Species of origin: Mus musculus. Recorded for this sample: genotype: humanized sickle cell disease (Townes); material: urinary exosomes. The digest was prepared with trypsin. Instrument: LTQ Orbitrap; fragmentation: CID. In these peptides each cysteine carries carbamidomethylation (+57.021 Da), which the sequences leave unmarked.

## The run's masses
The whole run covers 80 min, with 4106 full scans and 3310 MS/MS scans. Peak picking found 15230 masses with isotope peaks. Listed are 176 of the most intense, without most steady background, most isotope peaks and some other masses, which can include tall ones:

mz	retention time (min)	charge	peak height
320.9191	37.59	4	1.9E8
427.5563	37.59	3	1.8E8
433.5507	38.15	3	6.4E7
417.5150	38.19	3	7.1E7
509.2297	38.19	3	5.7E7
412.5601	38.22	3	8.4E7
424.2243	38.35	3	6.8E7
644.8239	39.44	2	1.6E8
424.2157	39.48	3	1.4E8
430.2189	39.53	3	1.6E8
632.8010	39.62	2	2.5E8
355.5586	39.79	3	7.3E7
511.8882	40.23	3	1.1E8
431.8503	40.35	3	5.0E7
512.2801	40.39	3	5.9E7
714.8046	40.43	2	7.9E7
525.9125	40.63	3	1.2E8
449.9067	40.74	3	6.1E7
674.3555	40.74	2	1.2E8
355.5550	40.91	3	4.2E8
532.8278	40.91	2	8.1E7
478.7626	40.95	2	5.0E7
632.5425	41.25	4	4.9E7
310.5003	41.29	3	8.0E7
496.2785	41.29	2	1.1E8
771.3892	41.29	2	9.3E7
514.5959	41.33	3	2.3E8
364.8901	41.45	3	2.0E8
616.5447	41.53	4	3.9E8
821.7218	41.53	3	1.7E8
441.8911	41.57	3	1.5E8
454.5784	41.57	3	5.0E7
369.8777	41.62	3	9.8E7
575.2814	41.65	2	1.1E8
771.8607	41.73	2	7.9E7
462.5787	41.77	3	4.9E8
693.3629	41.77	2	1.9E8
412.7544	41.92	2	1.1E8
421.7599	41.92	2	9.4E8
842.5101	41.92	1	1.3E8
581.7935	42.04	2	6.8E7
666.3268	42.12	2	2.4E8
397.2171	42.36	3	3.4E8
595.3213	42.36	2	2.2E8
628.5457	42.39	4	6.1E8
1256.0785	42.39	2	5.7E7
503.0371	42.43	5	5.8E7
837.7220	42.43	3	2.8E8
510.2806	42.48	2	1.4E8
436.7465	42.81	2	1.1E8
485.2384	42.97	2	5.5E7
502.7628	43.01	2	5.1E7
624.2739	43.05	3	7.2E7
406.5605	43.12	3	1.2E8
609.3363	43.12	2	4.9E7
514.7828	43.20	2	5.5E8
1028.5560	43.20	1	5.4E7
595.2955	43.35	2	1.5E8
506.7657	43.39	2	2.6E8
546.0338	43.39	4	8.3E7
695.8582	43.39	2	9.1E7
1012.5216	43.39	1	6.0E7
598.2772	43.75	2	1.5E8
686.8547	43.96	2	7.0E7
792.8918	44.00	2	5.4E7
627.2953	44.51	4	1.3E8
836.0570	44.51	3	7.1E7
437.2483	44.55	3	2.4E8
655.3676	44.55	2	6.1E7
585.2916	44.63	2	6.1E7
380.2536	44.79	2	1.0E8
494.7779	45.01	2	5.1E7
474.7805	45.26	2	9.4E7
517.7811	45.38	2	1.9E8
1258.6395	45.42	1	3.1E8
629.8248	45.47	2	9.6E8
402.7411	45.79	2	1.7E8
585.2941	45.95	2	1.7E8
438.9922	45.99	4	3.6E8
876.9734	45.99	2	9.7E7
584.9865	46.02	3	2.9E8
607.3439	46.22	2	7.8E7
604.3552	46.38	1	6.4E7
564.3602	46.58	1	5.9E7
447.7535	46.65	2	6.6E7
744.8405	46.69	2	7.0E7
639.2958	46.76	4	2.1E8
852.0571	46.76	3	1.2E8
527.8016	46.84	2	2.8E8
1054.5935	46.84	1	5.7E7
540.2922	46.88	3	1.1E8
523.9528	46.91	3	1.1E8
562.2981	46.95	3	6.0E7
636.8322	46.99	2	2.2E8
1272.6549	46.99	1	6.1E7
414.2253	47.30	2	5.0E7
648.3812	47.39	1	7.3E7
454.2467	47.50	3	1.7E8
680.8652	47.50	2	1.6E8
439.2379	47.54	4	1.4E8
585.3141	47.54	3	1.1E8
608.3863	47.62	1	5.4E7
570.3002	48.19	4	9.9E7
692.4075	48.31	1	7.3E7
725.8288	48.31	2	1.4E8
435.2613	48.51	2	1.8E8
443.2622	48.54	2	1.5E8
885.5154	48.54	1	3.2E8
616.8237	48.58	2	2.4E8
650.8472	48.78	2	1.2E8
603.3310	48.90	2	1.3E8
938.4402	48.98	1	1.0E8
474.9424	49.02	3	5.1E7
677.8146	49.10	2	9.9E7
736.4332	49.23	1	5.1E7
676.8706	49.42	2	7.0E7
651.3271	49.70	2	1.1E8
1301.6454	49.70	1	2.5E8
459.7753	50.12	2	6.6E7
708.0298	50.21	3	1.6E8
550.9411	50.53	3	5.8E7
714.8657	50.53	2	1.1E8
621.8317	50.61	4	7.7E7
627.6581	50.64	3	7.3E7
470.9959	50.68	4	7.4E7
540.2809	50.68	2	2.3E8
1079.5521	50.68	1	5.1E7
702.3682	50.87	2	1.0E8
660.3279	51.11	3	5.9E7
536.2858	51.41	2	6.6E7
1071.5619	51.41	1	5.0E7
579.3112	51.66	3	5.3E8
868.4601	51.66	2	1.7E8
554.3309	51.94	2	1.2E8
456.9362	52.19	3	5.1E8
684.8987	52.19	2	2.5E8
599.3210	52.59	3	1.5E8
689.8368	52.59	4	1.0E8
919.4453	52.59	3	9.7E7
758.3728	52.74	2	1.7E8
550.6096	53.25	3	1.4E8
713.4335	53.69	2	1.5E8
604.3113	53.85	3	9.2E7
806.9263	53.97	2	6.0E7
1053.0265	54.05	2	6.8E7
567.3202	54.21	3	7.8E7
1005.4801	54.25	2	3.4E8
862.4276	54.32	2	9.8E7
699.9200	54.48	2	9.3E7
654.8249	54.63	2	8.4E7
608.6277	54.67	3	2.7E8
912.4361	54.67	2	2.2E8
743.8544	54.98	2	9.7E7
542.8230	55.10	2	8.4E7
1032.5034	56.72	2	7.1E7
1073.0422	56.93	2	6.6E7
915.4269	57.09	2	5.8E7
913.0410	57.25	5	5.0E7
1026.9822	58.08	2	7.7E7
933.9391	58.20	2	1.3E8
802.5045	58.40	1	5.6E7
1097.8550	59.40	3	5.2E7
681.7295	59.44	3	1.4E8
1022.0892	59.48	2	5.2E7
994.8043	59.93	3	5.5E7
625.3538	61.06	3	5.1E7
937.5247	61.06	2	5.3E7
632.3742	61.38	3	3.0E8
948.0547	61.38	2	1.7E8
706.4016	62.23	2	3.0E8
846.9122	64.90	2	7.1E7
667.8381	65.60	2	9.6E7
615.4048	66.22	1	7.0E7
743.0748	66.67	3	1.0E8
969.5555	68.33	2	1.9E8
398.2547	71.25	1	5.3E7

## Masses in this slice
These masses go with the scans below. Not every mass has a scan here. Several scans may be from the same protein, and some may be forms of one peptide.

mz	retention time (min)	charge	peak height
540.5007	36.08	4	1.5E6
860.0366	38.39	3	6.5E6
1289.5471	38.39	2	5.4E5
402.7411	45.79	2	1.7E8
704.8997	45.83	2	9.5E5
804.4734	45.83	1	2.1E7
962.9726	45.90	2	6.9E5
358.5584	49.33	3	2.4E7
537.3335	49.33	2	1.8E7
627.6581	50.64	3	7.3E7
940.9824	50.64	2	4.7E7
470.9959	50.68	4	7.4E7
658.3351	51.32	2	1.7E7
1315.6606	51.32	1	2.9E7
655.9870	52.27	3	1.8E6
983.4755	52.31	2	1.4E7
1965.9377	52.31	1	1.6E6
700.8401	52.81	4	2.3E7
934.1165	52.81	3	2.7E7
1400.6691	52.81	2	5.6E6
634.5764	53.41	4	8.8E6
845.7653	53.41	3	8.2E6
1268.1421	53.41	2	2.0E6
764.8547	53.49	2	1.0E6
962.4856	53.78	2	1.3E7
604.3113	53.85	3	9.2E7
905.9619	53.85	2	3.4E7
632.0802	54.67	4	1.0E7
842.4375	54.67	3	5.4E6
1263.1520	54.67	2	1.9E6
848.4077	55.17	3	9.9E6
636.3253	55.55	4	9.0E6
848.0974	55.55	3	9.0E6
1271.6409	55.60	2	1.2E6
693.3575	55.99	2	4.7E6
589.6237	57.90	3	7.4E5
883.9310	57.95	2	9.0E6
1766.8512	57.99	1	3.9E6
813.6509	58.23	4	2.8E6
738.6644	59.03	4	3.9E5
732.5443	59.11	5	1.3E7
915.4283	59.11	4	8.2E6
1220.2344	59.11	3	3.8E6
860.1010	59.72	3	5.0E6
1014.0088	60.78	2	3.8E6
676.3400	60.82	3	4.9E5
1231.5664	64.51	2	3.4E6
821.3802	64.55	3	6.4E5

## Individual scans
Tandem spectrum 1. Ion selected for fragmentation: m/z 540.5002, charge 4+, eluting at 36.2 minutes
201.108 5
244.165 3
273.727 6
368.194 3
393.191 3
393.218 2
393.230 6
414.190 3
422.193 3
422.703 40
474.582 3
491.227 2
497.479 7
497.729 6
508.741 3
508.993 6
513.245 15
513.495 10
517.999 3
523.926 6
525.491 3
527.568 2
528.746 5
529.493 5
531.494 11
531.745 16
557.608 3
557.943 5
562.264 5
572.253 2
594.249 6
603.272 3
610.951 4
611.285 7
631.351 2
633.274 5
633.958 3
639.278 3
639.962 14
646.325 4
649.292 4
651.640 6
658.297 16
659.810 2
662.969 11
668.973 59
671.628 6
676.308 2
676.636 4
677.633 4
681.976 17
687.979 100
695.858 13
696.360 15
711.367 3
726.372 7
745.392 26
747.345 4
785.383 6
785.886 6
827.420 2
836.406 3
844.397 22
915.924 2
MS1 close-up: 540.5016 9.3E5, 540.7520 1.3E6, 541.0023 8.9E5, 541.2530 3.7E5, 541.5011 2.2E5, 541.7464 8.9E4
Match: PGSSCTPRPSCKPGQACSPK
Match probability: 99%
Marked peaks:
244.165  y2
414.190  y8-NH3^2
422.193  b8^2
422.703  y8^2
491.227  y4
523.926  y14^3
557.608  y15^3
557.943  y15^3 M+1
562.264  y5
594.249  b11^2
610.951  y16^3
611.285  y16^3 M+1
639.278  b18^3
639.962  y17^3
649.292  b12-H2O^2
658.297  b12^2
668.973  y18^3
671.628  b19^3
687.979  y19^3
726.372  PRPSCK internal
747.345  y7
785.383  y14^2
785.886  y14^2 M+1
844.397  y8
915.924  y16^2

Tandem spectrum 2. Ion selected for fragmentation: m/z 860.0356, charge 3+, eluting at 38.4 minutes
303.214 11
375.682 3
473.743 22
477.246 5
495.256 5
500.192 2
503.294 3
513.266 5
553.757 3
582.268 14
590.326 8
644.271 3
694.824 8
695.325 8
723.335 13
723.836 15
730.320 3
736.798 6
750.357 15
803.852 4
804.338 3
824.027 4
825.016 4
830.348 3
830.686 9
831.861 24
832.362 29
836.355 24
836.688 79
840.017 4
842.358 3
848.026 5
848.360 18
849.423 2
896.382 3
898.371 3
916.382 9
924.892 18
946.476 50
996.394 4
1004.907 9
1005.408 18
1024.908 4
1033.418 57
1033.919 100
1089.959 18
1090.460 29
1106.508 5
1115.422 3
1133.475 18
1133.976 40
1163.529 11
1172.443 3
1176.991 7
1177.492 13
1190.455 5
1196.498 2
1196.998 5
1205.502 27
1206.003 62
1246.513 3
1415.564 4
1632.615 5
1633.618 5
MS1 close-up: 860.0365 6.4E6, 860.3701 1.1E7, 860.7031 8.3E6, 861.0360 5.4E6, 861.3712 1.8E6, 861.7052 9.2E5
Match: APGSSLGCGEGCGPQGCPVCSAEKR
Match probability: 99%
Marked peaks:
303.214  y2
375.682  y6^2
473.743  y8^2
495.256  b6-H2O
503.294  y4
513.266  b6
553.757  y9^2
582.268  y10^2
590.326  y5
644.271  PVCSAE internal
694.824  y12^2
695.325  y12^2 M+1
723.335  y13^2
723.836  y13^2 M+1
730.320  b8
750.357  y6
831.861  y15^2
832.362  y15^2 M+1
836.355  y24^3
849.423  y7
896.382  y16^2
898.371  b10-H2O
916.382  b10
924.892  y17^2
946.476  y8
996.394  y18-NH3^2
1004.907  y18^2
1005.408  y18^2 M+1
1024.908  y19-NH3^2
1033.418  y19^2
1033.919  y19^2 M+1
1089.959  y20^2
1090.460  y20^2 M+1
1106.508  y9
1115.422  b12-H2O
1133.475  y21^2
1133.976  y21^2 M+1
1163.529  y10
1172.443  b13-H2O
1176.991  y22^2
1177.492  y22^2 M+1
1190.455  b13
1196.498  y23-H2O^2
1196.998  y23-NH3^2
1205.502  y23^2
1206.003  y23^2 M+1
1415.564  b15
1632.615  b17
1633.618  b17 M+1

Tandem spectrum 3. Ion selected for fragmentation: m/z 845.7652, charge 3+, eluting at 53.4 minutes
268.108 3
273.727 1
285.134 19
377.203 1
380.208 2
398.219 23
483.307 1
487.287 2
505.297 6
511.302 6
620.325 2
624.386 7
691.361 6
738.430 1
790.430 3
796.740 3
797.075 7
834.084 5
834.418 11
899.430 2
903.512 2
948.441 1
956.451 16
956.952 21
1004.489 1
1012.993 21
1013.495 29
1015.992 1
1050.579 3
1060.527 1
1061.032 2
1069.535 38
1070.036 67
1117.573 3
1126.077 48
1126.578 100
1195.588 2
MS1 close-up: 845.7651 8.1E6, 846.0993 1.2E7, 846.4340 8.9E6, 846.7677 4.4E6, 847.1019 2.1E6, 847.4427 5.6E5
Match: FHIIINEECSEIFLVADKTEK
Match probability: 99%
Marked peaks:
285.134  b2
377.203  y3
380.208  b3-H2O
398.219  b3
483.307  a4
487.287  y4-H2O
505.297  y4
511.302  b4
620.325  y5
624.386  b5
691.361  y6
738.430  b6
790.430  y7
796.740  y20^3
797.075  y20^3 M+1
899.430  y15^2
903.512  y8
956.451  y16^2
956.952  y16^2 M+1
1004.489  y17-NH3^2
1012.993  y17^2
1013.495  y17^2 M+1
1015.992  b17^2
1050.579  y9
1060.527  y18-H2O^2
1061.032  y18-NH3^2
1069.535  y18^2
1070.036  y18^2 M+1
1117.573  y19-NH3^2
1126.077  y19^2
1126.578  y19^2 M+1

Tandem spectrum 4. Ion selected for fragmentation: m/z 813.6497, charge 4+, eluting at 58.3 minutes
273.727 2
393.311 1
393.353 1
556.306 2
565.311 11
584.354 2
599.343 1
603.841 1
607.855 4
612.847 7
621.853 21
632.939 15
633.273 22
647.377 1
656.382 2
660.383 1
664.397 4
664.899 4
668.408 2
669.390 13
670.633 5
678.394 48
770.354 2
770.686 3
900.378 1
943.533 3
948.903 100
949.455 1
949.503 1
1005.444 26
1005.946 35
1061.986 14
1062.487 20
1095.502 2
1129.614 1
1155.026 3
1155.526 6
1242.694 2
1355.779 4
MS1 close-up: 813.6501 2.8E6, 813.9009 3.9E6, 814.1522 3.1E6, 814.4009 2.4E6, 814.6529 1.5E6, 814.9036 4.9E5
Match: LRTSPIFQWLIPDSADTTVTSTHCAYDR
Match probability: 60%
Runners-up: another sequence or form (40%)
Marked peaks:
556.306  b9-H2O^2
565.311  b9^2
612.847  b10-H2O^2
621.853  b10^2
632.939  y17^3
633.273  y17^3 M+1
668.408  b6
669.390  b11-H2O^2
670.633  y18^3
678.394  b11^2
770.354  y20^3
770.686  y20^3 M+1
900.378  y16^2
943.533  b8
948.903  y17^2
1005.444  y18^2
1005.946  y18^2 M+1
1061.986  y19^2
1062.487  y19^2 M+1
1129.614  b9
1155.026  y20^2
1155.526  y20^2 M+1
1242.694  b10
1355.779  b11

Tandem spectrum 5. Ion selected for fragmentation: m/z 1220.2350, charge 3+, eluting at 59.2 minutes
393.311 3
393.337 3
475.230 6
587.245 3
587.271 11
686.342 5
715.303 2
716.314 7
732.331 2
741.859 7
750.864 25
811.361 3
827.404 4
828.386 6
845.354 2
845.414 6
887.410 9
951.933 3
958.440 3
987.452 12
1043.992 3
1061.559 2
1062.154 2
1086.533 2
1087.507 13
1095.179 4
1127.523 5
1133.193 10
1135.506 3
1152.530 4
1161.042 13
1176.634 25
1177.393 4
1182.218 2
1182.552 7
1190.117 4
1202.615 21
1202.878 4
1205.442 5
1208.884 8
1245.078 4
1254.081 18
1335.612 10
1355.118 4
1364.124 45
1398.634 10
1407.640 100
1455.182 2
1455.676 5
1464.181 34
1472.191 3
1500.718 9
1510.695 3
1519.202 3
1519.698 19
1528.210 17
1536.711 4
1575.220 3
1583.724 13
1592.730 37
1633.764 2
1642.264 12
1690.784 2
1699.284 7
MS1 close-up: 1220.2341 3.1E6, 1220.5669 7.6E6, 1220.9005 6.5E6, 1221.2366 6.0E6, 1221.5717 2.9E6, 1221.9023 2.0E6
Match: NFNVEQISGYWFSIAEASDEREKIEEHGSMR
Match probability: 99%
Marked peaks:
475.230  b4
587.245  b5-NH3
587.271  y5
686.342  y11^2
715.303  b6-NH3
716.314  y6
732.331  b6
741.859  y12-H2O^2
750.864  y12^2
827.404  b7-H2O
828.386  b7-NH3
845.354  y7
845.414  b7
887.410  y15^2
951.933  y16^2
958.440  y8
987.452  y17^2
1043.992  y18^2
1086.533  y9
1087.507  y19^2
1095.179  y28^3
1133.193  y29^3
1135.506  b10-NH3
1152.530  b10
1161.042  y20^2
1182.218  y30^3
1182.552  y30^3 M+1
1245.078  y21-H2O^2
1254.081  y21^2
1335.612  y22^2
1355.118  y23-H2O^2
1364.124  y23^2
1398.634  y24-H2O^2
1407.640  y24^2
1455.182  y25-H2O^2
1455.676  y25-NH3^2
1464.181  y25^2
1472.191  b25^2
1500.718  y12
1519.202  y26-H2O^2
1519.698  y26-NH3^2
1528.210  y26^2
1536.711  b26^2
1583.724  y27-H2O^2
1592.730  y27^2
1633.764  b28^2
1642.264  y28^2
1690.784  y29-NH3^2
1699.284  y29^2

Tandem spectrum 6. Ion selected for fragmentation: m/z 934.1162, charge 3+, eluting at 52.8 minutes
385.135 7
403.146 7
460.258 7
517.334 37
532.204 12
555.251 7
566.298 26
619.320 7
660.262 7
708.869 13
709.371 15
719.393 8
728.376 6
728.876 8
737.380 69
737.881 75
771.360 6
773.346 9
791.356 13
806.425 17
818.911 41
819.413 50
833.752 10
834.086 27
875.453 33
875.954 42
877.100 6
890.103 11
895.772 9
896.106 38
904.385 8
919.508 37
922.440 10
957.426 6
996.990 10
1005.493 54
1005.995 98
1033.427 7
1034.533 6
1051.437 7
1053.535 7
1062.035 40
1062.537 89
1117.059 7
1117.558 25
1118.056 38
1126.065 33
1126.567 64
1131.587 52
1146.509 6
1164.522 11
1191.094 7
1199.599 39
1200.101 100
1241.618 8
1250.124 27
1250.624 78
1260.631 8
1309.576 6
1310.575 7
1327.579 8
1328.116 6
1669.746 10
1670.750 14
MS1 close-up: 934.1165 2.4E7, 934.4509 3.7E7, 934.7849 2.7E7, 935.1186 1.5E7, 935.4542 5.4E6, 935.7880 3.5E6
Match: DGETFQLMELYGREPDLSSDIKEK
Match probability: 99%
Marked peaks:
385.135  b4-H2O
403.146  b4
460.258  y8^2
517.334  y4
532.204  b5-H2O
566.298  y10^2
660.262  b6-H2O
708.869  y12^2
709.371  y12^2 M+1
719.393  y6
728.376  y13-H2O^2
728.876  y13-H2O^2 M+1
737.380  y13^2
737.881  y13^2 M+1
773.346  b7-H2O
791.356  b7
806.425  y7
818.911  y14^2
819.413  y14^2 M+1
833.752  y21^3
834.086  y21^3 M+1
875.453  y15^2
875.954  y15^2 M+1
895.772  y23^3
904.385  b8-H2O
919.508  y8
996.990  y17-NH3^2
1005.493  y17^2
1005.995  y17^2 M+1
1033.427  b9-H2O
1034.533  y9
1051.437  b9
1062.035  y18^2
1062.537  y18^2 M+1
1117.059  y19-H2O^2
1117.558  y19-NH3^2
1118.056  y19-NH3^2 M+1
1126.065  y19^2
1126.567  y19^2 M+1
1131.587  y10
1146.509  b10-H2O
1164.522  b10
1191.094  y20-NH3^2
1199.599  y20^2
1200.101  y20^2 M+1
1241.618  y21-NH3^2
1250.124  y21^2
1250.624  y21^2 M+1
1260.631  y11
1309.576  b11-H2O
1310.575  b11-H2O M+1
1327.579  b11
1669.746  b14
1670.750  b14 M+1

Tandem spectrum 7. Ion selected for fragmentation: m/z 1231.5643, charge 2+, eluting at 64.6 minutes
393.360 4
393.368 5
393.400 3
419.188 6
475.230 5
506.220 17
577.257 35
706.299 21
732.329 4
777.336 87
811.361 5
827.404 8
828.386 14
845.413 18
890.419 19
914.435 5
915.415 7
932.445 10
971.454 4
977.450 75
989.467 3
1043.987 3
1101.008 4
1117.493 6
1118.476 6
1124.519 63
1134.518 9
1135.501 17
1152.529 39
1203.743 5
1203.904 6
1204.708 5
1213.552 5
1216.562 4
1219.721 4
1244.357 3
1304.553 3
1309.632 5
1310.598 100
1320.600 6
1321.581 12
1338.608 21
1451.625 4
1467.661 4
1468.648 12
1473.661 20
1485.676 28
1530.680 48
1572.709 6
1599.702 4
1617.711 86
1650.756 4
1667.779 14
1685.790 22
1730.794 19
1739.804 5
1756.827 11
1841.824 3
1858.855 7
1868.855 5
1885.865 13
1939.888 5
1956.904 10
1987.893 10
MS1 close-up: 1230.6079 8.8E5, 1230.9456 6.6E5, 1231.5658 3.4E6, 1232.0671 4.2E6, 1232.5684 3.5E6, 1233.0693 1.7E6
Relative to scan 5, this peptide measures about 1196.57 Da lighter. Shared peaks include scan 5's b4, b6, b7 and b10. Moved by the same mass, divided by the ion's charge: that scan's y28^2 to 1043.987 (y18^2 here), y29^2 to 1101.008 (y19^2 here).
Match: NFNVEQISGYWFSIAEASDER
Match probability: 99%
Marked peaks:
419.188  y3
475.230  b4
506.220  y4
577.257  y5
706.299  y6
732.329  b6
777.336  y7
827.404  b7-H2O
828.386  b7-NH3
845.413  b7
890.419  y8
914.435  b8-H2O
915.415  b8-NH3
932.445  b8
971.454  b9-H2O
977.450  y9
989.467  b9
1043.987  y18^2
1101.008  y19^2
1124.519  y10
1134.518  b10-H2O
1135.501  b10-NH3
1152.529  b10
1310.598  y11
1320.600  b11-H2O
1321.581  b11-NH3
1338.608  b11
1467.661  b12-H2O
1468.648  b12-NH3
1473.661  y12
1485.676  b12
1530.680  y13
1572.709  b13
1599.702  y14-H2O
1617.711  y14
1667.779  b14-H2O
1685.790  b14
1730.794  y15
1739.804  b15-NH3
1756.827  b15
1841.824  y16-NH3
1858.855  y16
1868.855  b16-NH3
1885.865  b16
1939.888  b17-NH3
1956.904  b17
1987.893  y17

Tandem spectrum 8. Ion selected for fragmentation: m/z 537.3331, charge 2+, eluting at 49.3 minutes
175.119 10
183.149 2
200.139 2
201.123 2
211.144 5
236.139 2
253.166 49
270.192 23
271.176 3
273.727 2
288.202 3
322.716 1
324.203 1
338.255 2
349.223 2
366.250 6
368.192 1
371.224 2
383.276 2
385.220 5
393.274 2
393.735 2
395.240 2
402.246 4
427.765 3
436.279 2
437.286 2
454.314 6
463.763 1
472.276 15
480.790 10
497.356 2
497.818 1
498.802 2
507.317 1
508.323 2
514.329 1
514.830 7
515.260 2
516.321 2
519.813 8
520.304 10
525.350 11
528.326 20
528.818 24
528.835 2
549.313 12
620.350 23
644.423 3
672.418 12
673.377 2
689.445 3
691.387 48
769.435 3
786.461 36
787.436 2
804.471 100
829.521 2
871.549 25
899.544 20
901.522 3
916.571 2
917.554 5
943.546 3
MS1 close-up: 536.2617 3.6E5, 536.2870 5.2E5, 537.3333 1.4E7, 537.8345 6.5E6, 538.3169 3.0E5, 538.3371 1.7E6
Match: LRIAAFNIR
Match probability: 99%
Marked peaks:
175.119  y1
253.166  b2-NH3
270.192  b2
271.176  y2-NH3
288.202  y2
366.250  b3-NH3
383.276  b3
385.220  y3-NH3
393.735  b7^2
402.246  y3
437.286  b4-NH3
454.314  b4
472.276  y8-NH3^2
480.790  y8^2
497.356  a5
508.323  b5-NH3
525.350  b5
528.326  precursor-H2O^2
528.818  precursor-NH3^2
549.313  y4
620.350  y5
644.423  a6
672.418  b6
691.387  y6
769.435  b7-NH3
786.461  b7
804.471  y7
871.549  a8
899.544  b8
943.546  y8-NH3

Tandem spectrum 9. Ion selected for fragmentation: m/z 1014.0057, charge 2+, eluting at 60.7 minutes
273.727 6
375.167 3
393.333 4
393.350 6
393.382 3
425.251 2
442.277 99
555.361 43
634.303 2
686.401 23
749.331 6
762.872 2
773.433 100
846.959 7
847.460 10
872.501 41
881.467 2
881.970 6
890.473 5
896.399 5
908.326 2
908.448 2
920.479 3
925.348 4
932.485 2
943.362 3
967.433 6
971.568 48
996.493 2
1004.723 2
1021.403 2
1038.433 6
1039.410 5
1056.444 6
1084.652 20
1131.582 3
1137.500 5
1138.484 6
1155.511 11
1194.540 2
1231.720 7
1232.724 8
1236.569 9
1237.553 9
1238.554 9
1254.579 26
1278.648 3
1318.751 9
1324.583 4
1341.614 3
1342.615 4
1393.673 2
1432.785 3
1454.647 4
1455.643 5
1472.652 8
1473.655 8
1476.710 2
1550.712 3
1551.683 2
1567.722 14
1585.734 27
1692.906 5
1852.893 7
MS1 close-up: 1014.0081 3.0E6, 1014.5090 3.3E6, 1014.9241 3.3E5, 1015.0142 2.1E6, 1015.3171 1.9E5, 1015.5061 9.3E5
Match: SCSPYNSFIVVSMLPAVR
Match probability: 99%
Marked peaks:
375.167  PYN internal
425.251  y4-NH3
442.277  y4
555.361  y5
686.401  y6
773.433  y7
846.959  y15^2
847.460  y15^2 M+1
872.501  y8
881.467  y16-H2O^2
881.970  y16-NH3^2
890.473  y16^2
925.348  b8-H2O
943.362  b8
971.568  y9
1038.433  b9-H2O
1039.410  b9-NH3
1056.444  b9
1084.652  y10
1137.500  b10-H2O
1138.484  b10-NH3
1155.511  b10
1231.720  y11
1232.724  y11 M+1
1236.569  b11-H2O
1237.553  b11-NH3
1238.554  b11-NH3 M+1
1254.579  b11
1318.751  y12
1324.583  b12-NH3
1341.614  b12
1342.615  b12 M+1
1432.785  y13
1454.647  b13-H2O
1455.643  b13-H2O M+1
1472.652  b13
1473.655  b13 M+1
1567.722  b14-H2O
1585.734  b14
1692.906  y15
1852.893  b17

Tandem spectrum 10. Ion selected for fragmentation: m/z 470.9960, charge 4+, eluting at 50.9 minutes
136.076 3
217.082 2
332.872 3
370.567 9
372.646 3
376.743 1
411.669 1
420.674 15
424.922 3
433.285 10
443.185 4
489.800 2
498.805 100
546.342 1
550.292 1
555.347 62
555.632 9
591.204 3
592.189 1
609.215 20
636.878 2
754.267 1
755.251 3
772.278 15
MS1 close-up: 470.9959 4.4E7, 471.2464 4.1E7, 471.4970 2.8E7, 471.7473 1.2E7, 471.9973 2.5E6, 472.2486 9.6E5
Match: TDYDNYIMIHLINKK
Match probability: 90%
Marked peaks:
136.076  imm(Y)
217.082  b2
332.872  y8^3
370.567  y9^3
376.743  y6^2
424.922  y10^3
433.285  y7^2
498.805  y8^2
555.347  y9^2
555.632  y13^3
591.204  b5-H2O
592.189  b5-NH3
609.215  b5
636.878  y10^2
754.267  b6-H2O
755.251  b6-NH3
772.278  b6

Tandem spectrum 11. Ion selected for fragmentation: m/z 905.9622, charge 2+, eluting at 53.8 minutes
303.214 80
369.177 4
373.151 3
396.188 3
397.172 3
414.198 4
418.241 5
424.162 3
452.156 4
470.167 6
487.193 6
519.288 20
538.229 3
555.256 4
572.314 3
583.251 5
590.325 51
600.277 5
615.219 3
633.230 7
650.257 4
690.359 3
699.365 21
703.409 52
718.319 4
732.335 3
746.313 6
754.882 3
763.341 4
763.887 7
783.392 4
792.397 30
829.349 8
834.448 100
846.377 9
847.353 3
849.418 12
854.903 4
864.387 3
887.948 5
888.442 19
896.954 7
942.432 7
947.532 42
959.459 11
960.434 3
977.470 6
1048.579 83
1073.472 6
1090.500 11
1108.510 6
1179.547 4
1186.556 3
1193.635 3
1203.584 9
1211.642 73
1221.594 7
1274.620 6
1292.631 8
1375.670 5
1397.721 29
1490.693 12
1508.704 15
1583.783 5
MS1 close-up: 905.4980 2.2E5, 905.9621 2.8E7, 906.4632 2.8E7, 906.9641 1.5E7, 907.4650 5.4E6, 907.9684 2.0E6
Match: INGEWYTIMLATDKR
Match probability: 99%
Marked peaks:
303.214  y2
373.151  GEW internal
396.188  b4-H2O
397.172  b4-NH3
414.198  b4
418.241  y3
487.193  NGEW internal
519.288  y4
572.314  y5-H2O
583.251  b5-NH3
590.325  y5
600.277  b5
690.359  y11-H2O^2
699.365  y11^2
703.409  y6
746.313  b6-NH3
754.882  y12-H2O^2
763.341  b6
763.887  y12^2
783.392  y13-H2O^2
792.397  y13^2
834.448  y7
846.377  b7-H2O
847.353  b7-NH3
849.418  y14^2
864.387  b7
896.954  precursor-H2O^2
947.532  y8
959.459  b8-H2O
977.470  b8
1048.579  y9
1090.500  b9-H2O
1108.510  b9
1193.635  y10-H2O
1203.584  b10-H2O
1211.642  y10
1221.594  b10
1274.620  b11-H2O
1292.631  b11
1375.670  b12-H2O
1397.721  y11
1490.693  b13-H2O
1508.704  b13
1583.783  y13

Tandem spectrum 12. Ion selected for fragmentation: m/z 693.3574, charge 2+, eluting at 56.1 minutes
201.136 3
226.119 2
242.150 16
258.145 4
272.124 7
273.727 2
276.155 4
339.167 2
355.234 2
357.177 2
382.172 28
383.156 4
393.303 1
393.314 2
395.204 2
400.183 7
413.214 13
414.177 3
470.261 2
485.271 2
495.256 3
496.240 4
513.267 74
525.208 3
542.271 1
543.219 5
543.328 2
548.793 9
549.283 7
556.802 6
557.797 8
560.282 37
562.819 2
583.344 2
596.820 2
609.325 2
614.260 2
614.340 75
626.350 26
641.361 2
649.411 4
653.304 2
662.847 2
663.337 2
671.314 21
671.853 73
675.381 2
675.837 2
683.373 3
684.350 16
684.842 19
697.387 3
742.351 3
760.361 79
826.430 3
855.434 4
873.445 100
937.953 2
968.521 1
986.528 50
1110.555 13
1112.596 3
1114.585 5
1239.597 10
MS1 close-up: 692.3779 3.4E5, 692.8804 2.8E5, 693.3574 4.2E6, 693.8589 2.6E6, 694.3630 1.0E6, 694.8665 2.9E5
Match: (carb)-DLQILAEFHEK
Match probability: 70%
Runners-up: another sequence or form (30%)
Marked peaks:
242.150  LQ internal
258.145  y2-H2O
272.124  b2
276.155  y2
355.234  LQI internal
382.172  b3-H2O
383.156  b3-NH3
395.204  y3-H2O
400.183  b3
413.214  y3
414.177  EFH internal
485.271  a4
495.256  b4-H2O
496.240  b4-NH3
513.267  b4
542.271  y4-H2O
543.219  EFHE internal
548.793  y9-H2O^2
549.283  y9-NH3^2
557.797  y9^2
560.282  y4
609.325  b5-NH3
614.340  y10^2
626.350  b5
671.314  y5-H2O
684.350  precursor-H2O^2
684.842  precursor-NH3^2
697.387  b6
742.351  y6-H2O
760.361  y6
826.430  b7
855.434  y7-H2O
873.445  y7
968.521  y8-H2O
986.528  y8
1110.555  b9
1114.585  y9
1239.597  b10

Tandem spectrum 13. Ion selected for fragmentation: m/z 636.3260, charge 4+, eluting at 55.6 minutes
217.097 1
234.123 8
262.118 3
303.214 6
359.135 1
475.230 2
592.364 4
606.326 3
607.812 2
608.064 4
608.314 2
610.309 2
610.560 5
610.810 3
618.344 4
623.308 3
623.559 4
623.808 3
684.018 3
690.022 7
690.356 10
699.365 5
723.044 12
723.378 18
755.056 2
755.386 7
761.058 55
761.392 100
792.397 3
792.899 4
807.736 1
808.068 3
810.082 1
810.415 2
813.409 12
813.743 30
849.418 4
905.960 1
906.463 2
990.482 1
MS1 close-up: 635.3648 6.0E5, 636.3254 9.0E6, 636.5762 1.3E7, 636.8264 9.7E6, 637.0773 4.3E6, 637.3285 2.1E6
Relative to scan 11, this peptide measures about 731.37 Da heavier. The peaks in common include that scan's y2, y11^2, y13^2 and y14^2.
Match: NFNVEKINGEWYTIMLATDKR
Match probability: 99%
Marked peaks:
234.123  a2
262.118  b2
303.214  y2
359.135  b3-NH3
475.230  b4
606.326  y10^2
607.812  y20^4
608.064  y20^4 M+1
608.314  y20^4 M+2
690.022  y17^3
690.356  y11-H2O^2
699.365  y11^2
723.044  y18^3
723.378  y18^3 M+1
761.058  y19^3
761.392  y19^3 M+1
792.397  y13^2
792.899  y13^2 M+1
810.082  y20^3
810.415  y20^3 M+1
849.418  y14^2
905.960  y15^2
906.463  y15^2 M+1

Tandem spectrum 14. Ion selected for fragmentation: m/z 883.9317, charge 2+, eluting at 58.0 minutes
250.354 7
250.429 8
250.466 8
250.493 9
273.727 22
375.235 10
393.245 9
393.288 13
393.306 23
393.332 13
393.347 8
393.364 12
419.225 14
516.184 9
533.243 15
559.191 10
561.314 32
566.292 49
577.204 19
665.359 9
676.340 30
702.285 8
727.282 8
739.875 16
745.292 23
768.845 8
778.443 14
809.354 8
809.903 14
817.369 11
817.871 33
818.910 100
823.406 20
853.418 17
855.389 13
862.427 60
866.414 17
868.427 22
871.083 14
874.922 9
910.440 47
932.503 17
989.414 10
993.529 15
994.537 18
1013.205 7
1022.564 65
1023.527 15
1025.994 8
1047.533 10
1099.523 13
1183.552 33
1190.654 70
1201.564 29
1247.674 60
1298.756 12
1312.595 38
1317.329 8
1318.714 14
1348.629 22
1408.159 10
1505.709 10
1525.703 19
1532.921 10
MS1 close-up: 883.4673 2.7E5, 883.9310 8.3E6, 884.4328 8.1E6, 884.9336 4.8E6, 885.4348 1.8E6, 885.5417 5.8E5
Match: LQNVECLSFDWISR
Match probability: 99%
Marked peaks:
375.235  y3
561.314  y4
566.292  b5-H2O
676.340  y5
823.406  y6
874.922  precursor-H2O^2
910.440  y7
1023.527  y8
1183.552  y9
1312.595  y10
1505.709  b12
1525.703  y12

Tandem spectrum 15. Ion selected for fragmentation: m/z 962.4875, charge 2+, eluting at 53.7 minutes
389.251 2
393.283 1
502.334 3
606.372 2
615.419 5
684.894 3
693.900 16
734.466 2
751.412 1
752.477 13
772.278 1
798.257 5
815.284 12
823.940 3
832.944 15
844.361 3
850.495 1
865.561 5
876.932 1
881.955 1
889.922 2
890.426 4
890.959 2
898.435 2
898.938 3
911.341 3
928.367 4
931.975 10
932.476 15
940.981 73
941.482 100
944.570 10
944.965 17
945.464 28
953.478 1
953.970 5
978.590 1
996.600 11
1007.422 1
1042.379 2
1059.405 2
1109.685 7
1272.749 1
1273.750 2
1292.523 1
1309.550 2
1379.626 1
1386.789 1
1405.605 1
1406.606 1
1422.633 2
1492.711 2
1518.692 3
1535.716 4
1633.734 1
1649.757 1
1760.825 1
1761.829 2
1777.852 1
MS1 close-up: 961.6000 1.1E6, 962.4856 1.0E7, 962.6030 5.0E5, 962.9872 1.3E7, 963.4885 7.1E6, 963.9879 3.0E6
Match: (carb)-TDYDNYIMIHLINKK
Match probability: 60%
Runners-up: another sequence or form (40%)
Marked peaks:
389.251  y3
502.334  y4
615.419  y5
693.900  y11^2
751.412  y12^2
752.477  y6
798.257  b6-NH3
815.284  b6
823.940  y13-H2O^2
832.944  y13^2
865.561  y7
911.341  b7-NH3
928.367  b7
953.478  precursor-H2O^2
953.970  precursor-NH3^2
996.600  y8
1042.379  b8-NH3
1059.405  b8
1109.685  y9
1272.749  y10
1273.750  y10 M+1
1292.523  b10-NH3
1309.550  b10
1386.789  y11
1405.605  b11-NH3
1406.606  b11-NH3 M+1
1422.633  b11
1518.692  b12-NH3
1535.716  b12
1649.757  b13
1760.825  b14-NH3
1761.829  b14-NH3 M+1
1777.852  b14

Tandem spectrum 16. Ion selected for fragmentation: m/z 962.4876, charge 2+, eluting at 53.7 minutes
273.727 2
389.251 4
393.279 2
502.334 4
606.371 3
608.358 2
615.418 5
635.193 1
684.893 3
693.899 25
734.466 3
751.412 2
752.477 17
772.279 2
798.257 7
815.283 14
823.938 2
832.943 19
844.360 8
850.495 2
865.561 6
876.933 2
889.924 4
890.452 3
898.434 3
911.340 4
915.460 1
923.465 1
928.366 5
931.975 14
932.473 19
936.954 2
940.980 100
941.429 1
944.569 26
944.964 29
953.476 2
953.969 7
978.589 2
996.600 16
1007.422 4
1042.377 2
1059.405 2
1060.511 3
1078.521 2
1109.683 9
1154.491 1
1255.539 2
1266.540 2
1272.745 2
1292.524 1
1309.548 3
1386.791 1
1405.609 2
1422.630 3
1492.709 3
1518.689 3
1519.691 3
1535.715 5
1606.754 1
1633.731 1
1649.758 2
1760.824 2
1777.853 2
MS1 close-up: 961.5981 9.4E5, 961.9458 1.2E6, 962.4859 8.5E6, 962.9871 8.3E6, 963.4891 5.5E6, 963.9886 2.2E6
Match: (carb)-TDYDNYIMIHLINKK
Match probability: 60%
Runners-up: another sequence or form (40%)
Marked peaks:
389.251  y3
502.334  y4
615.418  y5
635.193  b5-NH3
693.899  y11^2
751.412  y12^2
752.477  y6
798.257  b6-NH3
815.283  b6
823.938  y13-H2O^2
832.943  y13^2
865.561  y7
890.452  y14^2
911.340  b7-NH3
928.366  b7
953.476  precursor-H2O^2
953.969  precursor-NH3^2
996.600  y8
1042.377  b8-NH3
1059.405  b8
1109.683  y9
1272.745  y10
1292.524  b10-NH3
1309.548  b10
1386.791  y11
1405.609  b11-NH3
1422.630  b11
1518.689  b12-NH3
1519.691  b12-NH3 M+1
1535.715  b12
1649.758  b13
1760.824  b14-NH3
1777.853  b14

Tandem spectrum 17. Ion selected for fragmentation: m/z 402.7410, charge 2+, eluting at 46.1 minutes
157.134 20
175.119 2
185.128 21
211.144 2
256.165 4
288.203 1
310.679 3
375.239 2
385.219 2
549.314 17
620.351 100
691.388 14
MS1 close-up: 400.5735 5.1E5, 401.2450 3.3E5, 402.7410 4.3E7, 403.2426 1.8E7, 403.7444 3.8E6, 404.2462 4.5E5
Against scan 8, this peptide measures about 269.18 Da lighter. The peaks in common include that scan's y1, y2, y4, y5 and y6. Moved by the same mass: scan 8's b4 to 185.128 (b2 here), b5 to 256.165 (b3 here).
Match: IAAFNIR
Match probability: 99%
Marked peaks:
157.134  a2
175.119  y1
185.128  b2
256.165  b3
288.203  y2
310.679  y5^2
385.219  b4-H2O
549.314  y4
620.351  y5
691.388  y6

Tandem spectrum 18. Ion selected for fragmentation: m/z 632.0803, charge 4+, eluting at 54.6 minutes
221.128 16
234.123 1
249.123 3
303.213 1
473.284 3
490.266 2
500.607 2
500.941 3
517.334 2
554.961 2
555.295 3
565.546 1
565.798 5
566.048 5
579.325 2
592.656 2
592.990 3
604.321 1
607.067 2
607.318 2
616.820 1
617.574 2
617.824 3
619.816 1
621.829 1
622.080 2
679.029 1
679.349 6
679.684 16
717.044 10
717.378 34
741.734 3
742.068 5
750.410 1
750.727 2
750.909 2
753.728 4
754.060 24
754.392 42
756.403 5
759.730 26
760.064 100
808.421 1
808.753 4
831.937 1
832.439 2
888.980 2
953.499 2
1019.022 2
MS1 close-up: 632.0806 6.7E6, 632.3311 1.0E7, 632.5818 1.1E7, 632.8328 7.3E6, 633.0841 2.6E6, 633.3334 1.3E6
Match: TFQLMELYGREPDLSLDIKEK
Match probability: 99%
Marked peaks:
221.128  a2
249.123  b2
473.284  y8^2
490.266  b4
500.607  y13^3
500.941  y13^3 M+1
517.334  y4
554.961  y14^3
555.295  y14^3 M+1
579.325  y10^2
592.656  y15^3
592.990  y15^3 M+1
679.349  y17^3
717.044  y18^3
750.410  y13^2
750.727  b19^3
750.909  y13^2 M+1
759.730  y19^3
808.753  y20^3
831.937  y14^2
832.439  y14^2 M+1

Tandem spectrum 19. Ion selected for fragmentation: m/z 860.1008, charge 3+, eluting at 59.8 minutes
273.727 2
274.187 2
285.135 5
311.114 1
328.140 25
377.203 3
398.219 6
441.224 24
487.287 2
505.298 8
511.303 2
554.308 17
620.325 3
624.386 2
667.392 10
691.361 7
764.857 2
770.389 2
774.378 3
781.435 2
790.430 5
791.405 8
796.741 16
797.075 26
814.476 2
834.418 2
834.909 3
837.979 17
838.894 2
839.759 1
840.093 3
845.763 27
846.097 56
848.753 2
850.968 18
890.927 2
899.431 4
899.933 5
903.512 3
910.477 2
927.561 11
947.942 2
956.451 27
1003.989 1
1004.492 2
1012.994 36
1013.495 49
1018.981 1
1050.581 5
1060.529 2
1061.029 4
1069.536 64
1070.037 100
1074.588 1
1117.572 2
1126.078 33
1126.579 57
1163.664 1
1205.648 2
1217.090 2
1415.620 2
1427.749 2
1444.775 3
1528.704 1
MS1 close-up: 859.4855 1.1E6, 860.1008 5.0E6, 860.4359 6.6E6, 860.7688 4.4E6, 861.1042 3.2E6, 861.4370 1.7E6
Against scan 3, the neutral mass is about 43.01 Da heavier. Shared peaks include that scan's y8, y9, y15^2, y16^2, y17^2, y18^2, y19^2 and y20^3. Shifted by that mass: that scan's b2 to 328.140, b3 to 441.224, b4 to 554.308, b5 to 667.392, b6 to 781.435.
Match: (carb)-FHIIINEECSEIFLVADKTEK
Match probability: 55%
Runners-up: another sequence or form (45%)
Marked peaks:
328.140  b2
377.203  y3
441.224  b3
487.287  y4-H2O
505.298  y4
554.308  b4
620.325  y5
667.392  b5
691.361  y6
764.857  b12^2
770.389  y13^2
781.435  b6
790.430  y7
796.741  y20^3
797.075  y20^3 M+1
834.909  y14^2
899.431  y15^2
899.933  y15^2 M+1
903.512  y8
910.477  b7
947.942  y16-NH3^2
956.451  y16^2
1003.989  y17-H2O^2
1004.492  y17-H2O^2 M+1
1012.994  y17^2
1013.495  y17^2 M+1
1050.581  y9
1060.529  y18-H2O^2
1061.029  y18-NH3^2
1069.536  y18^2
1070.037  y18^2 M+1
1117.572  y19-NH3^2
1126.078  y19^2
1126.579  y19^2 M+1
1163.664  y10
1415.620  b11
1528.704  b12

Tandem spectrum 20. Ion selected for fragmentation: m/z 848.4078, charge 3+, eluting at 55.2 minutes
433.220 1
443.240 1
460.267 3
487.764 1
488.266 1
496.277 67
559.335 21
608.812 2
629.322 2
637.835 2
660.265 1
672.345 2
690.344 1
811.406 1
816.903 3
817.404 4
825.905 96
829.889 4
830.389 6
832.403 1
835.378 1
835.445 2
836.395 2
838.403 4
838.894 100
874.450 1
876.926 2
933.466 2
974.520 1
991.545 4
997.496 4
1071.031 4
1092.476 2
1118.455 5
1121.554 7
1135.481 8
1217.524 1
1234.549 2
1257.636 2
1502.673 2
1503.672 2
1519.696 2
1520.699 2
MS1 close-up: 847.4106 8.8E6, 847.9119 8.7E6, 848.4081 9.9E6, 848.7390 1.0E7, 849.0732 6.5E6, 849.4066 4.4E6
Against scan 6, the neutral mass is about 257.13 Da lighter. Moved by the same mass, divided by the ion's charge: scan 6's y10 to 874.450 (y8 here), y13^2 to 608.812 (y11^2 here), y14^2 to 690.344 (y12^2 here), y17^2 to 876.926 (y15^2 here), y18^2 to 933.466 (y16^2 here).
Match: DGETFQLMELYGREPDLSSDIK
Match probability: 90%
Marked peaks:
608.812  y11^2
660.265  b6-H2O
690.344  y12^2
811.406  y14^2
835.378  b14^2
874.450  y8
876.926  y15^2
933.466  y16^2
997.496  y17^2
1071.031  y18^2
1121.554  y19^2

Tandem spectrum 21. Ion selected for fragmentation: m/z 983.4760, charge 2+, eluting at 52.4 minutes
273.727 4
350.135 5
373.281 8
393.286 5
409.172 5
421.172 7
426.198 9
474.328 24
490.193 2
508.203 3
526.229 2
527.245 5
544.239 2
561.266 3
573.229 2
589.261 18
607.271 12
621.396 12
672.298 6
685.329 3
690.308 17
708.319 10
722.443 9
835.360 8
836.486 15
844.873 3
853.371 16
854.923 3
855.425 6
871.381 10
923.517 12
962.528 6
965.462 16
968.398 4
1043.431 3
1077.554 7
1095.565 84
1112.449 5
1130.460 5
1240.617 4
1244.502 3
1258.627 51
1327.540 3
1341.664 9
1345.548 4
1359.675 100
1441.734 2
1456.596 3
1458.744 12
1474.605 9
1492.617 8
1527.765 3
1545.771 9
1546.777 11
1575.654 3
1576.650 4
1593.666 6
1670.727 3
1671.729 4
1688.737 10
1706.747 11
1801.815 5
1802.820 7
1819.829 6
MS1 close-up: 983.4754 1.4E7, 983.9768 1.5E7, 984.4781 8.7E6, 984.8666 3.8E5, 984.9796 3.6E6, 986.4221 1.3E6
Match: AGEYSVTYDGSNTFTILK
Match probability: 99%
Marked peaks:
350.135  GEY internal
373.281  y3
421.172  b4
474.328  y4
490.193  b5-H2O
508.203  b5
589.261  b6-H2O
607.271  b6
621.396  y5
690.308  b7-H2O
708.319  b7
722.443  y6
836.486  y7
853.371  b8-H2O
854.923  y15^2
855.425  y15^2 M+1
871.381  b8
923.517  y8
962.528  y9-H2O
968.398  b9-H2O
1043.431  b10
1077.554  y10-H2O
1095.565  y10
1112.449  b11-H2O
1130.460  b11
1240.617  y11-H2O
1244.502  b12
1258.627  y11
1327.540  b13-H2O
1341.664  y12-H2O
1345.548  b13
1359.675  y12
1458.744  y13
1474.605  b14-H2O
1492.617  b14
1527.765  y14-H2O
1545.771  y14
1546.777  y14 M+1
1575.654  b15-H2O
1576.650  b15-NH3
1593.666  b15
1688.737  b16-H2O
1706.747  b16
1801.815  b17-H2O
1802.820  b17-NH3
1819.829  b17

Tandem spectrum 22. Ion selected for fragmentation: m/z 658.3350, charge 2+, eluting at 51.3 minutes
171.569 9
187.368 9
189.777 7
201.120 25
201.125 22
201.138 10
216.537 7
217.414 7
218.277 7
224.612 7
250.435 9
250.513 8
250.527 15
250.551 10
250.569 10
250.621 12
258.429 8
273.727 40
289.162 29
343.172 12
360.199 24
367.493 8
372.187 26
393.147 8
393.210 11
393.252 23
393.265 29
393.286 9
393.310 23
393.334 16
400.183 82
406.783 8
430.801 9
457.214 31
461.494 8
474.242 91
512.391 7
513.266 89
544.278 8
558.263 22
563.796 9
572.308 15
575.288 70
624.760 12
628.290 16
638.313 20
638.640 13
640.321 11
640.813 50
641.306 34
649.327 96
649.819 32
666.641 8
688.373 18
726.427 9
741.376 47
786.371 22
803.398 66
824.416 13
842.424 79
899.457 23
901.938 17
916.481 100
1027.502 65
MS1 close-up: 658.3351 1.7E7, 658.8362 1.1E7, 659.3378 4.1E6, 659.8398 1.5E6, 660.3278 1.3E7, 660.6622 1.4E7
Match: (carb)-ENIIDLTNANR
Match probability: 90%
Marked peaks:
289.162  y2
343.172  y3-NH3
360.199  y3
372.187  a3
400.183  b3
457.214  y4-NH3
474.242  y4
513.266  b4
558.263  y5-NH3
563.796  y10-NH3^2
572.308  y10^2
575.288  y5
628.290  b5
649.327  precursor-H2O^2
649.819  precursor-NH3^2
688.373  y6
741.376  b6
786.371  y7-NH3
803.398  y7
824.416  b7-H2O
842.424  b7
899.457  y8-NH3
916.481  y8
1027.502  b9

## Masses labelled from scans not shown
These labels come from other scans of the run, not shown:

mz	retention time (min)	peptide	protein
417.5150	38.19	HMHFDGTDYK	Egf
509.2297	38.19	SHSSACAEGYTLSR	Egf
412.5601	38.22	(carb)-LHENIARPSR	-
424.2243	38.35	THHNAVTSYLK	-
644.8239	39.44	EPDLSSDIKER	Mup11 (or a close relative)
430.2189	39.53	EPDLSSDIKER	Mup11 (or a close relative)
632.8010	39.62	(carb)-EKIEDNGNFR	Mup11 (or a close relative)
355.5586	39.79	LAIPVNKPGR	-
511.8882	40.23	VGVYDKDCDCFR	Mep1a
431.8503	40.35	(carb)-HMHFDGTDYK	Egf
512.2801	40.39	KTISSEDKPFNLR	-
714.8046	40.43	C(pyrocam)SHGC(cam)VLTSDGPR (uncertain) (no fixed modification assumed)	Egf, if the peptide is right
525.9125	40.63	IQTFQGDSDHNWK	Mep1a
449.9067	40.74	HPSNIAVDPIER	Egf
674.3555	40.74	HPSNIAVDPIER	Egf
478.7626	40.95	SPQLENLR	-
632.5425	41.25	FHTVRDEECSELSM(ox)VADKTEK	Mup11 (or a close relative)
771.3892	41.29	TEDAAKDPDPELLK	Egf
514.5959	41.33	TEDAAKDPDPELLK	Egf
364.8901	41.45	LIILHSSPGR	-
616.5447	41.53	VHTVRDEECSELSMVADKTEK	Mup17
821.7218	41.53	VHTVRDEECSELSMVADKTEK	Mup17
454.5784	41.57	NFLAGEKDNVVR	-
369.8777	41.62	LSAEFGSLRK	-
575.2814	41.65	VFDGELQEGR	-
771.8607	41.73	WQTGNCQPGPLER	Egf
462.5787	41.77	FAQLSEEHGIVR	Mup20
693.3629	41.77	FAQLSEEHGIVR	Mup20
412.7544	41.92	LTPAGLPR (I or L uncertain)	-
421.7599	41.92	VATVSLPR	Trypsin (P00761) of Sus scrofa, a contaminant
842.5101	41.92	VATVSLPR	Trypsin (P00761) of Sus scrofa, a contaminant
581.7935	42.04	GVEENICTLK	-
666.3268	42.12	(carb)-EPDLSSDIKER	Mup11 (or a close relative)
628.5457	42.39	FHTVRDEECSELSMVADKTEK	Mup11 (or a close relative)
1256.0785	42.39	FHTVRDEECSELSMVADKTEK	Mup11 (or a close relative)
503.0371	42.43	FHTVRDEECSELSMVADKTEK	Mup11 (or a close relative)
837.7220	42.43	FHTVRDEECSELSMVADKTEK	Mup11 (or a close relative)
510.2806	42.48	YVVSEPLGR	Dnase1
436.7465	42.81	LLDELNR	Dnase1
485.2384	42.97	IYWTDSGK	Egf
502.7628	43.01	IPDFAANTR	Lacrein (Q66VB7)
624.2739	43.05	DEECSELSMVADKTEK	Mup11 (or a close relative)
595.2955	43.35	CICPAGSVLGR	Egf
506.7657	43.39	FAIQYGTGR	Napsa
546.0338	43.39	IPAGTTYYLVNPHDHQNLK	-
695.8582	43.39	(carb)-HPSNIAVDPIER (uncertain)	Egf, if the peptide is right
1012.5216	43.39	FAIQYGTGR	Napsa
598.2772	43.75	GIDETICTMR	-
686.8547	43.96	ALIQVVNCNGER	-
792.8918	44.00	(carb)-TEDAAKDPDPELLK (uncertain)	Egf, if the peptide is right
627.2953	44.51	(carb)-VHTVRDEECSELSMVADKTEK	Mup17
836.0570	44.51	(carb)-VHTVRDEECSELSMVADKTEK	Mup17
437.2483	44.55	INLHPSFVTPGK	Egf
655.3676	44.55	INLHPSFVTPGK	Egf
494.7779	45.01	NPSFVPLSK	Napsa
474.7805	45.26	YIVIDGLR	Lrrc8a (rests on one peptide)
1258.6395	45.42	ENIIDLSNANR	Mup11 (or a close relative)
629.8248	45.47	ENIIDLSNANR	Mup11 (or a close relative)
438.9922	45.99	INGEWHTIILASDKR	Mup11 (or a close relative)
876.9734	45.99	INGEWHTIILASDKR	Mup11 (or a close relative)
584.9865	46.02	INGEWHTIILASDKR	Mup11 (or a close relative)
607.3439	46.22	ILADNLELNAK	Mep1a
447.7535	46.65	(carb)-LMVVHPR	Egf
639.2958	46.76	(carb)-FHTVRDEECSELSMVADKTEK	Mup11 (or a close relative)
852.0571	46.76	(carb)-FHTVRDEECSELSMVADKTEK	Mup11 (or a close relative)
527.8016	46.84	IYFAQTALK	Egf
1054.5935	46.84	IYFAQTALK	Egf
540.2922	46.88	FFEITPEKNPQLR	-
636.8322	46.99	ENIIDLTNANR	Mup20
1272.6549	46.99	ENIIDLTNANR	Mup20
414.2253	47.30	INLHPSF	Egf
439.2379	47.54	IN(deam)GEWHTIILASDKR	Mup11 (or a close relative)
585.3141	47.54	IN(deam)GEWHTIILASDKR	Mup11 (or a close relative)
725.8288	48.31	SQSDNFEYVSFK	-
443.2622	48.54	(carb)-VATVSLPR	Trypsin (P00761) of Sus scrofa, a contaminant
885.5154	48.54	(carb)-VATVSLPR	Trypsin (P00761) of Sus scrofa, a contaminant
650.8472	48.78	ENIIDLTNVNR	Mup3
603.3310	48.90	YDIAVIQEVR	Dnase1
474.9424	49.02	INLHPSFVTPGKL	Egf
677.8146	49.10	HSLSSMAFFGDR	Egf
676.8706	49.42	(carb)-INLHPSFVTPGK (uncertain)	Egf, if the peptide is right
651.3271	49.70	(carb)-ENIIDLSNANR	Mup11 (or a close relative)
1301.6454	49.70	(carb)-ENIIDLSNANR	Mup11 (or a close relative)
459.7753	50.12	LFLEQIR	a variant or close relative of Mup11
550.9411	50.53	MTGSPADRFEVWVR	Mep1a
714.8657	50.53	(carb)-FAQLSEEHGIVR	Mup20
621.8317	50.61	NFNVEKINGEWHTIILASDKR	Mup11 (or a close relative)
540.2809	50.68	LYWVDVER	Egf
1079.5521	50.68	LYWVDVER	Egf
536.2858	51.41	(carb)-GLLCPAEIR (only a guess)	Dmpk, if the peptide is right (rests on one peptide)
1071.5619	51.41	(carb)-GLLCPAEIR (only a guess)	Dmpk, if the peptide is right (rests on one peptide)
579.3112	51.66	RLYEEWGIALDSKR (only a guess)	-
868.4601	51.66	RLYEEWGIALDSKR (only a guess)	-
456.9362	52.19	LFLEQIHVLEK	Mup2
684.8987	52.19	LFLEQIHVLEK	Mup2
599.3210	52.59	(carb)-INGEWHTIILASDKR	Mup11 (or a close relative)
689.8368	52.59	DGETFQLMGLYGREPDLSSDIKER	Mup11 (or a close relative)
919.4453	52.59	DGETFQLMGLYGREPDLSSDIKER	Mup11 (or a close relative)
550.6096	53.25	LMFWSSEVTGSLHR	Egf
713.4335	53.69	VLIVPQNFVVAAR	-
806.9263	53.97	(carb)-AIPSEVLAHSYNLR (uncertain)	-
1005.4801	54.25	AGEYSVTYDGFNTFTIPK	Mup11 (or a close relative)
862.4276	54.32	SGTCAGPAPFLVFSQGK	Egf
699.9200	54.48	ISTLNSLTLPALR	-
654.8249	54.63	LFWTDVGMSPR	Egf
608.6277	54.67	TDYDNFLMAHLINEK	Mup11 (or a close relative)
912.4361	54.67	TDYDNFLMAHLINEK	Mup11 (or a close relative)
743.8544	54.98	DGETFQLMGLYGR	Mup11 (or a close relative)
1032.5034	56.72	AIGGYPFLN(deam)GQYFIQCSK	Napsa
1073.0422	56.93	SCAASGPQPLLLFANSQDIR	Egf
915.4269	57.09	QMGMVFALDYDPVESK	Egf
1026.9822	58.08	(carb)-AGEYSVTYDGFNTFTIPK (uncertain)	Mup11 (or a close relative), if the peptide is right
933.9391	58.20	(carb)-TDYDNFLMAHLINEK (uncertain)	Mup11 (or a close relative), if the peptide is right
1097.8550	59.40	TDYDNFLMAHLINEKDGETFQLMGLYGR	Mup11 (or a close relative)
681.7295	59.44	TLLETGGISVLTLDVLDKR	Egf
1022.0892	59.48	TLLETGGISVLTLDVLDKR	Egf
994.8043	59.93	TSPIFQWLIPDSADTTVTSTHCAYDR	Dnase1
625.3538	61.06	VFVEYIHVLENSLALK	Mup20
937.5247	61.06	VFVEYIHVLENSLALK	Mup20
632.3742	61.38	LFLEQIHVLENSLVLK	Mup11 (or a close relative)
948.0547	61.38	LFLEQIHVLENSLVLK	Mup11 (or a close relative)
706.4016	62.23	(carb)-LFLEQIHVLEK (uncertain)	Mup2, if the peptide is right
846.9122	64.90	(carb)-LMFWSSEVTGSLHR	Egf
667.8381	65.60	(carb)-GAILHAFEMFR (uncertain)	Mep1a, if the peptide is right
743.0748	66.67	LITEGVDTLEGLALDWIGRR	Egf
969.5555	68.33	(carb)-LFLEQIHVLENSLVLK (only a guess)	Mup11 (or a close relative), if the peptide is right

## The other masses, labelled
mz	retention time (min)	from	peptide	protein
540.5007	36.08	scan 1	PGSSCTPRPSCKPGQACSPK	Fcgbpl1
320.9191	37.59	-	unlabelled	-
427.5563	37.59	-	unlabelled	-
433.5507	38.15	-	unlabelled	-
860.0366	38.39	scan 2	APGSSLGCGEGCGPQGCPVCSAEKR	Fcgbpl1
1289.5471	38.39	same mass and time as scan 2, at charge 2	APGSSLGCGEGCGPQGCPVCSAEKR	Fcgbpl1
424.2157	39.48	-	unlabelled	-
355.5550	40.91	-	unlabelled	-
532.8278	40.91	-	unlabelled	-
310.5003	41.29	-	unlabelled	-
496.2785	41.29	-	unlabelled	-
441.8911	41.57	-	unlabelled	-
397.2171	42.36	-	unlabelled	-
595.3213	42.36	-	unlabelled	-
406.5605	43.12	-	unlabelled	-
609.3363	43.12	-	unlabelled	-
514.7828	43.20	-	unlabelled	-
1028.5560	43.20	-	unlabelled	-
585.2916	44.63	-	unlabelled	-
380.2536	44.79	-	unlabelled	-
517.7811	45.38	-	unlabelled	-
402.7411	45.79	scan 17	IAAFNIR	Dnase1
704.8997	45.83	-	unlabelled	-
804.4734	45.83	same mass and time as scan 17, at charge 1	IAAFNIR	Dnase1
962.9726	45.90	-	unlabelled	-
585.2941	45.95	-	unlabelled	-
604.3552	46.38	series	likely an ethoxylated polymer, in a series with steps of C2H4O	-
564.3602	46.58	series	likely an ethoxylated polymer, in a series with steps of C2H4O	-
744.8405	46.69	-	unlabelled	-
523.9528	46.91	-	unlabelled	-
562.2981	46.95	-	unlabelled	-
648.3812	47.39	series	likely an ethoxylated polymer, in a series with steps of C2H4O	-
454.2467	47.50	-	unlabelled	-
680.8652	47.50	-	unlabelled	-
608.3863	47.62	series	likely an ethoxylated polymer, in a series with steps of C2H4O	-
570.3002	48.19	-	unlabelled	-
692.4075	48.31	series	likely an ethoxylated polymer, in a series with steps of C2H4O	-
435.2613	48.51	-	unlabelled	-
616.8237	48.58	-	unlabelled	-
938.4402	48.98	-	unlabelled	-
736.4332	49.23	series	likely an ethoxylated polymer, in a series with steps of C2H4O	-
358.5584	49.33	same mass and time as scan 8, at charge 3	LRIAAFNIR	Dnase1
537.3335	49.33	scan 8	LRIAAFNIR	Dnase1
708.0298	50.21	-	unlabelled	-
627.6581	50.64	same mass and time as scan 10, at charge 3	TDYDNYIMIHLINKK	Mup20 (or a close relative)
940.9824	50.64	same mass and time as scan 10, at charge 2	TDYDNYIMIHLINKK	Mup20 (or a close relative)
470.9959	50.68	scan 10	TDYDNYIMIHLINKK	Mup20 (or a close relative)
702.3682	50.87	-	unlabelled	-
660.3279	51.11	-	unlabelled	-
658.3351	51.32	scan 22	(carb)-ENIIDLTNANR	Mup20
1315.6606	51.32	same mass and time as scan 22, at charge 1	(carb)-ENIIDLTNANR	Mup20
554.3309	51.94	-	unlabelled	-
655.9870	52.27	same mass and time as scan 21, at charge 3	AGEYSVTYDGSNTFTILK	Mup20
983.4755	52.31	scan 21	AGEYSVTYDGSNTFTILK	Mup20
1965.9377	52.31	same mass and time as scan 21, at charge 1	AGEYSVTYDGSNTFTILK	Mup20
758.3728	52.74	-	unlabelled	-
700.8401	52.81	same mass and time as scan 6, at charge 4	DGETFQLMELYGREPDLSSDIKEK	Mup20
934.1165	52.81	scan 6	DGETFQLMELYGREPDLSSDIKEK	Mup20
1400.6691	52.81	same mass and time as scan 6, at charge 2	DGETFQLMELYGREPDLSSDIKEK	Mup20
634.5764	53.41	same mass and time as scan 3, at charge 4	FHIIINEECSEIFLVADKTEK	Mup20
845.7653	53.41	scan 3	FHIIINEECSEIFLVADKTEK	Mup20
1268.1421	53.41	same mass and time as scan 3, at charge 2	FHIIINEECSEIFLVADKTEK	Mup20
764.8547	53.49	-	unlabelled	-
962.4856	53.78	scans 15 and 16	(carb)-TDYDNYIMIHLINKK (uncertain)	Mup20 (or a close relative), if the peptide is right
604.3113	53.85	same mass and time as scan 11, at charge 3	INGEWYTIMLATDKR	Mup20
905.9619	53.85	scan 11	INGEWYTIMLATDKR	Mup20
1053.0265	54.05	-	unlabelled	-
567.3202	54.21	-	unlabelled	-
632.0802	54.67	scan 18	TFQLMELYGREPDLSLDIKEK	Mup3
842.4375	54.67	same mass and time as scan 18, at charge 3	TFQLMELYGREPDLSLDIKEK	Mup3
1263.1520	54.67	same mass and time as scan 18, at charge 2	TFQLMELYGREPDLSLDIKEK	Mup3
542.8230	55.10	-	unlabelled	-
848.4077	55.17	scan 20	DGETFQLMELYGREPDLSSDIK	Mup20
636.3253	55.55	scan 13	NFNVEKINGEWYTIMLATDKR	Mup20
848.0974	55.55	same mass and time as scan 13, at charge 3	NFNVEKINGEWYTIMLATDKR	Mup20
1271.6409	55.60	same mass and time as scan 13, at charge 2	NFNVEKINGEWYTIMLATDKR	Mup20
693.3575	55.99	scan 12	(carb)-DLQILAEFHEK (uncertain)	Serpina3k (or a close relative), if the peptide is right
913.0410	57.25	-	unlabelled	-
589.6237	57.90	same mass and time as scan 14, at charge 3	LQNVECLSFDWISR	Lrp2
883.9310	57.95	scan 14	LQNVECLSFDWISR	Lrp2
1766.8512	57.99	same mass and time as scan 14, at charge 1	LQNVECLSFDWISR	Lrp2
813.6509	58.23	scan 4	LRTSPIFQWLIPDSADTTVTSTHCAYDR (uncertain)	Dnase1, if the peptide is right
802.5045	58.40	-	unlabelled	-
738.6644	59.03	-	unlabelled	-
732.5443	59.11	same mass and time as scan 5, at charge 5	NFNVEQISGYWFSIAEASDEREKIEEHGSMR	Mup21
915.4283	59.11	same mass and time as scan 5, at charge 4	NFNVEQISGYWFSIAEASDEREKIEEHGSMR	Mup21
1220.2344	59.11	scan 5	NFNVEQISGYWFSIAEASDEREKIEEHGSMR	Mup21
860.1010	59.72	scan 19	(carb)-FHIIINEECSEIFLVADKTEK (uncertain)	Mup20, if the peptide is right
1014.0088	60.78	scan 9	SCSPYNSFIVVSMLPAVR	Lrp2
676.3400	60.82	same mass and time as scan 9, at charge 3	SCSPYNSFIVVSMLPAVR	Lrp2
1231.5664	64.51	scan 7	NFNVEQISGYWFSIAEASDER	Mup21
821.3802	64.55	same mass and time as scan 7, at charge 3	NFNVEQISGYWFSIAEASDER	Mup21
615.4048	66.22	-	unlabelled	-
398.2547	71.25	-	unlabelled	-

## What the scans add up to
- Scans 1 and 2: 2 peptides of Mucin-2 (Fcgbpl1, E9PVG8). These scans cover residues 1006-1025 and 2193-2217 of its 2581 residues.
- Scans 3, 6, 10, 11, 13, 20, 21 and 22: 8 peptides of Major urinary protein 20 (Mup20, Q5FW60). These scans cover residues 28-48, 75-152 and 165-175 of its 181 residues. 1 of the peptides could also come from a close relative. Scans 15, 16 and 19 may belong here too.
- Scans 5 and 7: 2 peptides of Major urinary protein 21 (Mup21, Q80YX8). These scans cover residues 28-58 of its 181 residues.
- Scans 8 and 17: 2 peptides of Deoxyribonuclease-1 (Dnase1, P49183). These scans cover residues 23-31 of its 284 residues. Scan 4 may belong here too.
- Scans 9 and 14: 2 peptides of Low-density lipoprotein receptor-related protein 2 (Lrp2, A2ARV4). These scans cover residues 782-795 and 2058-2075 of its 4660 residues.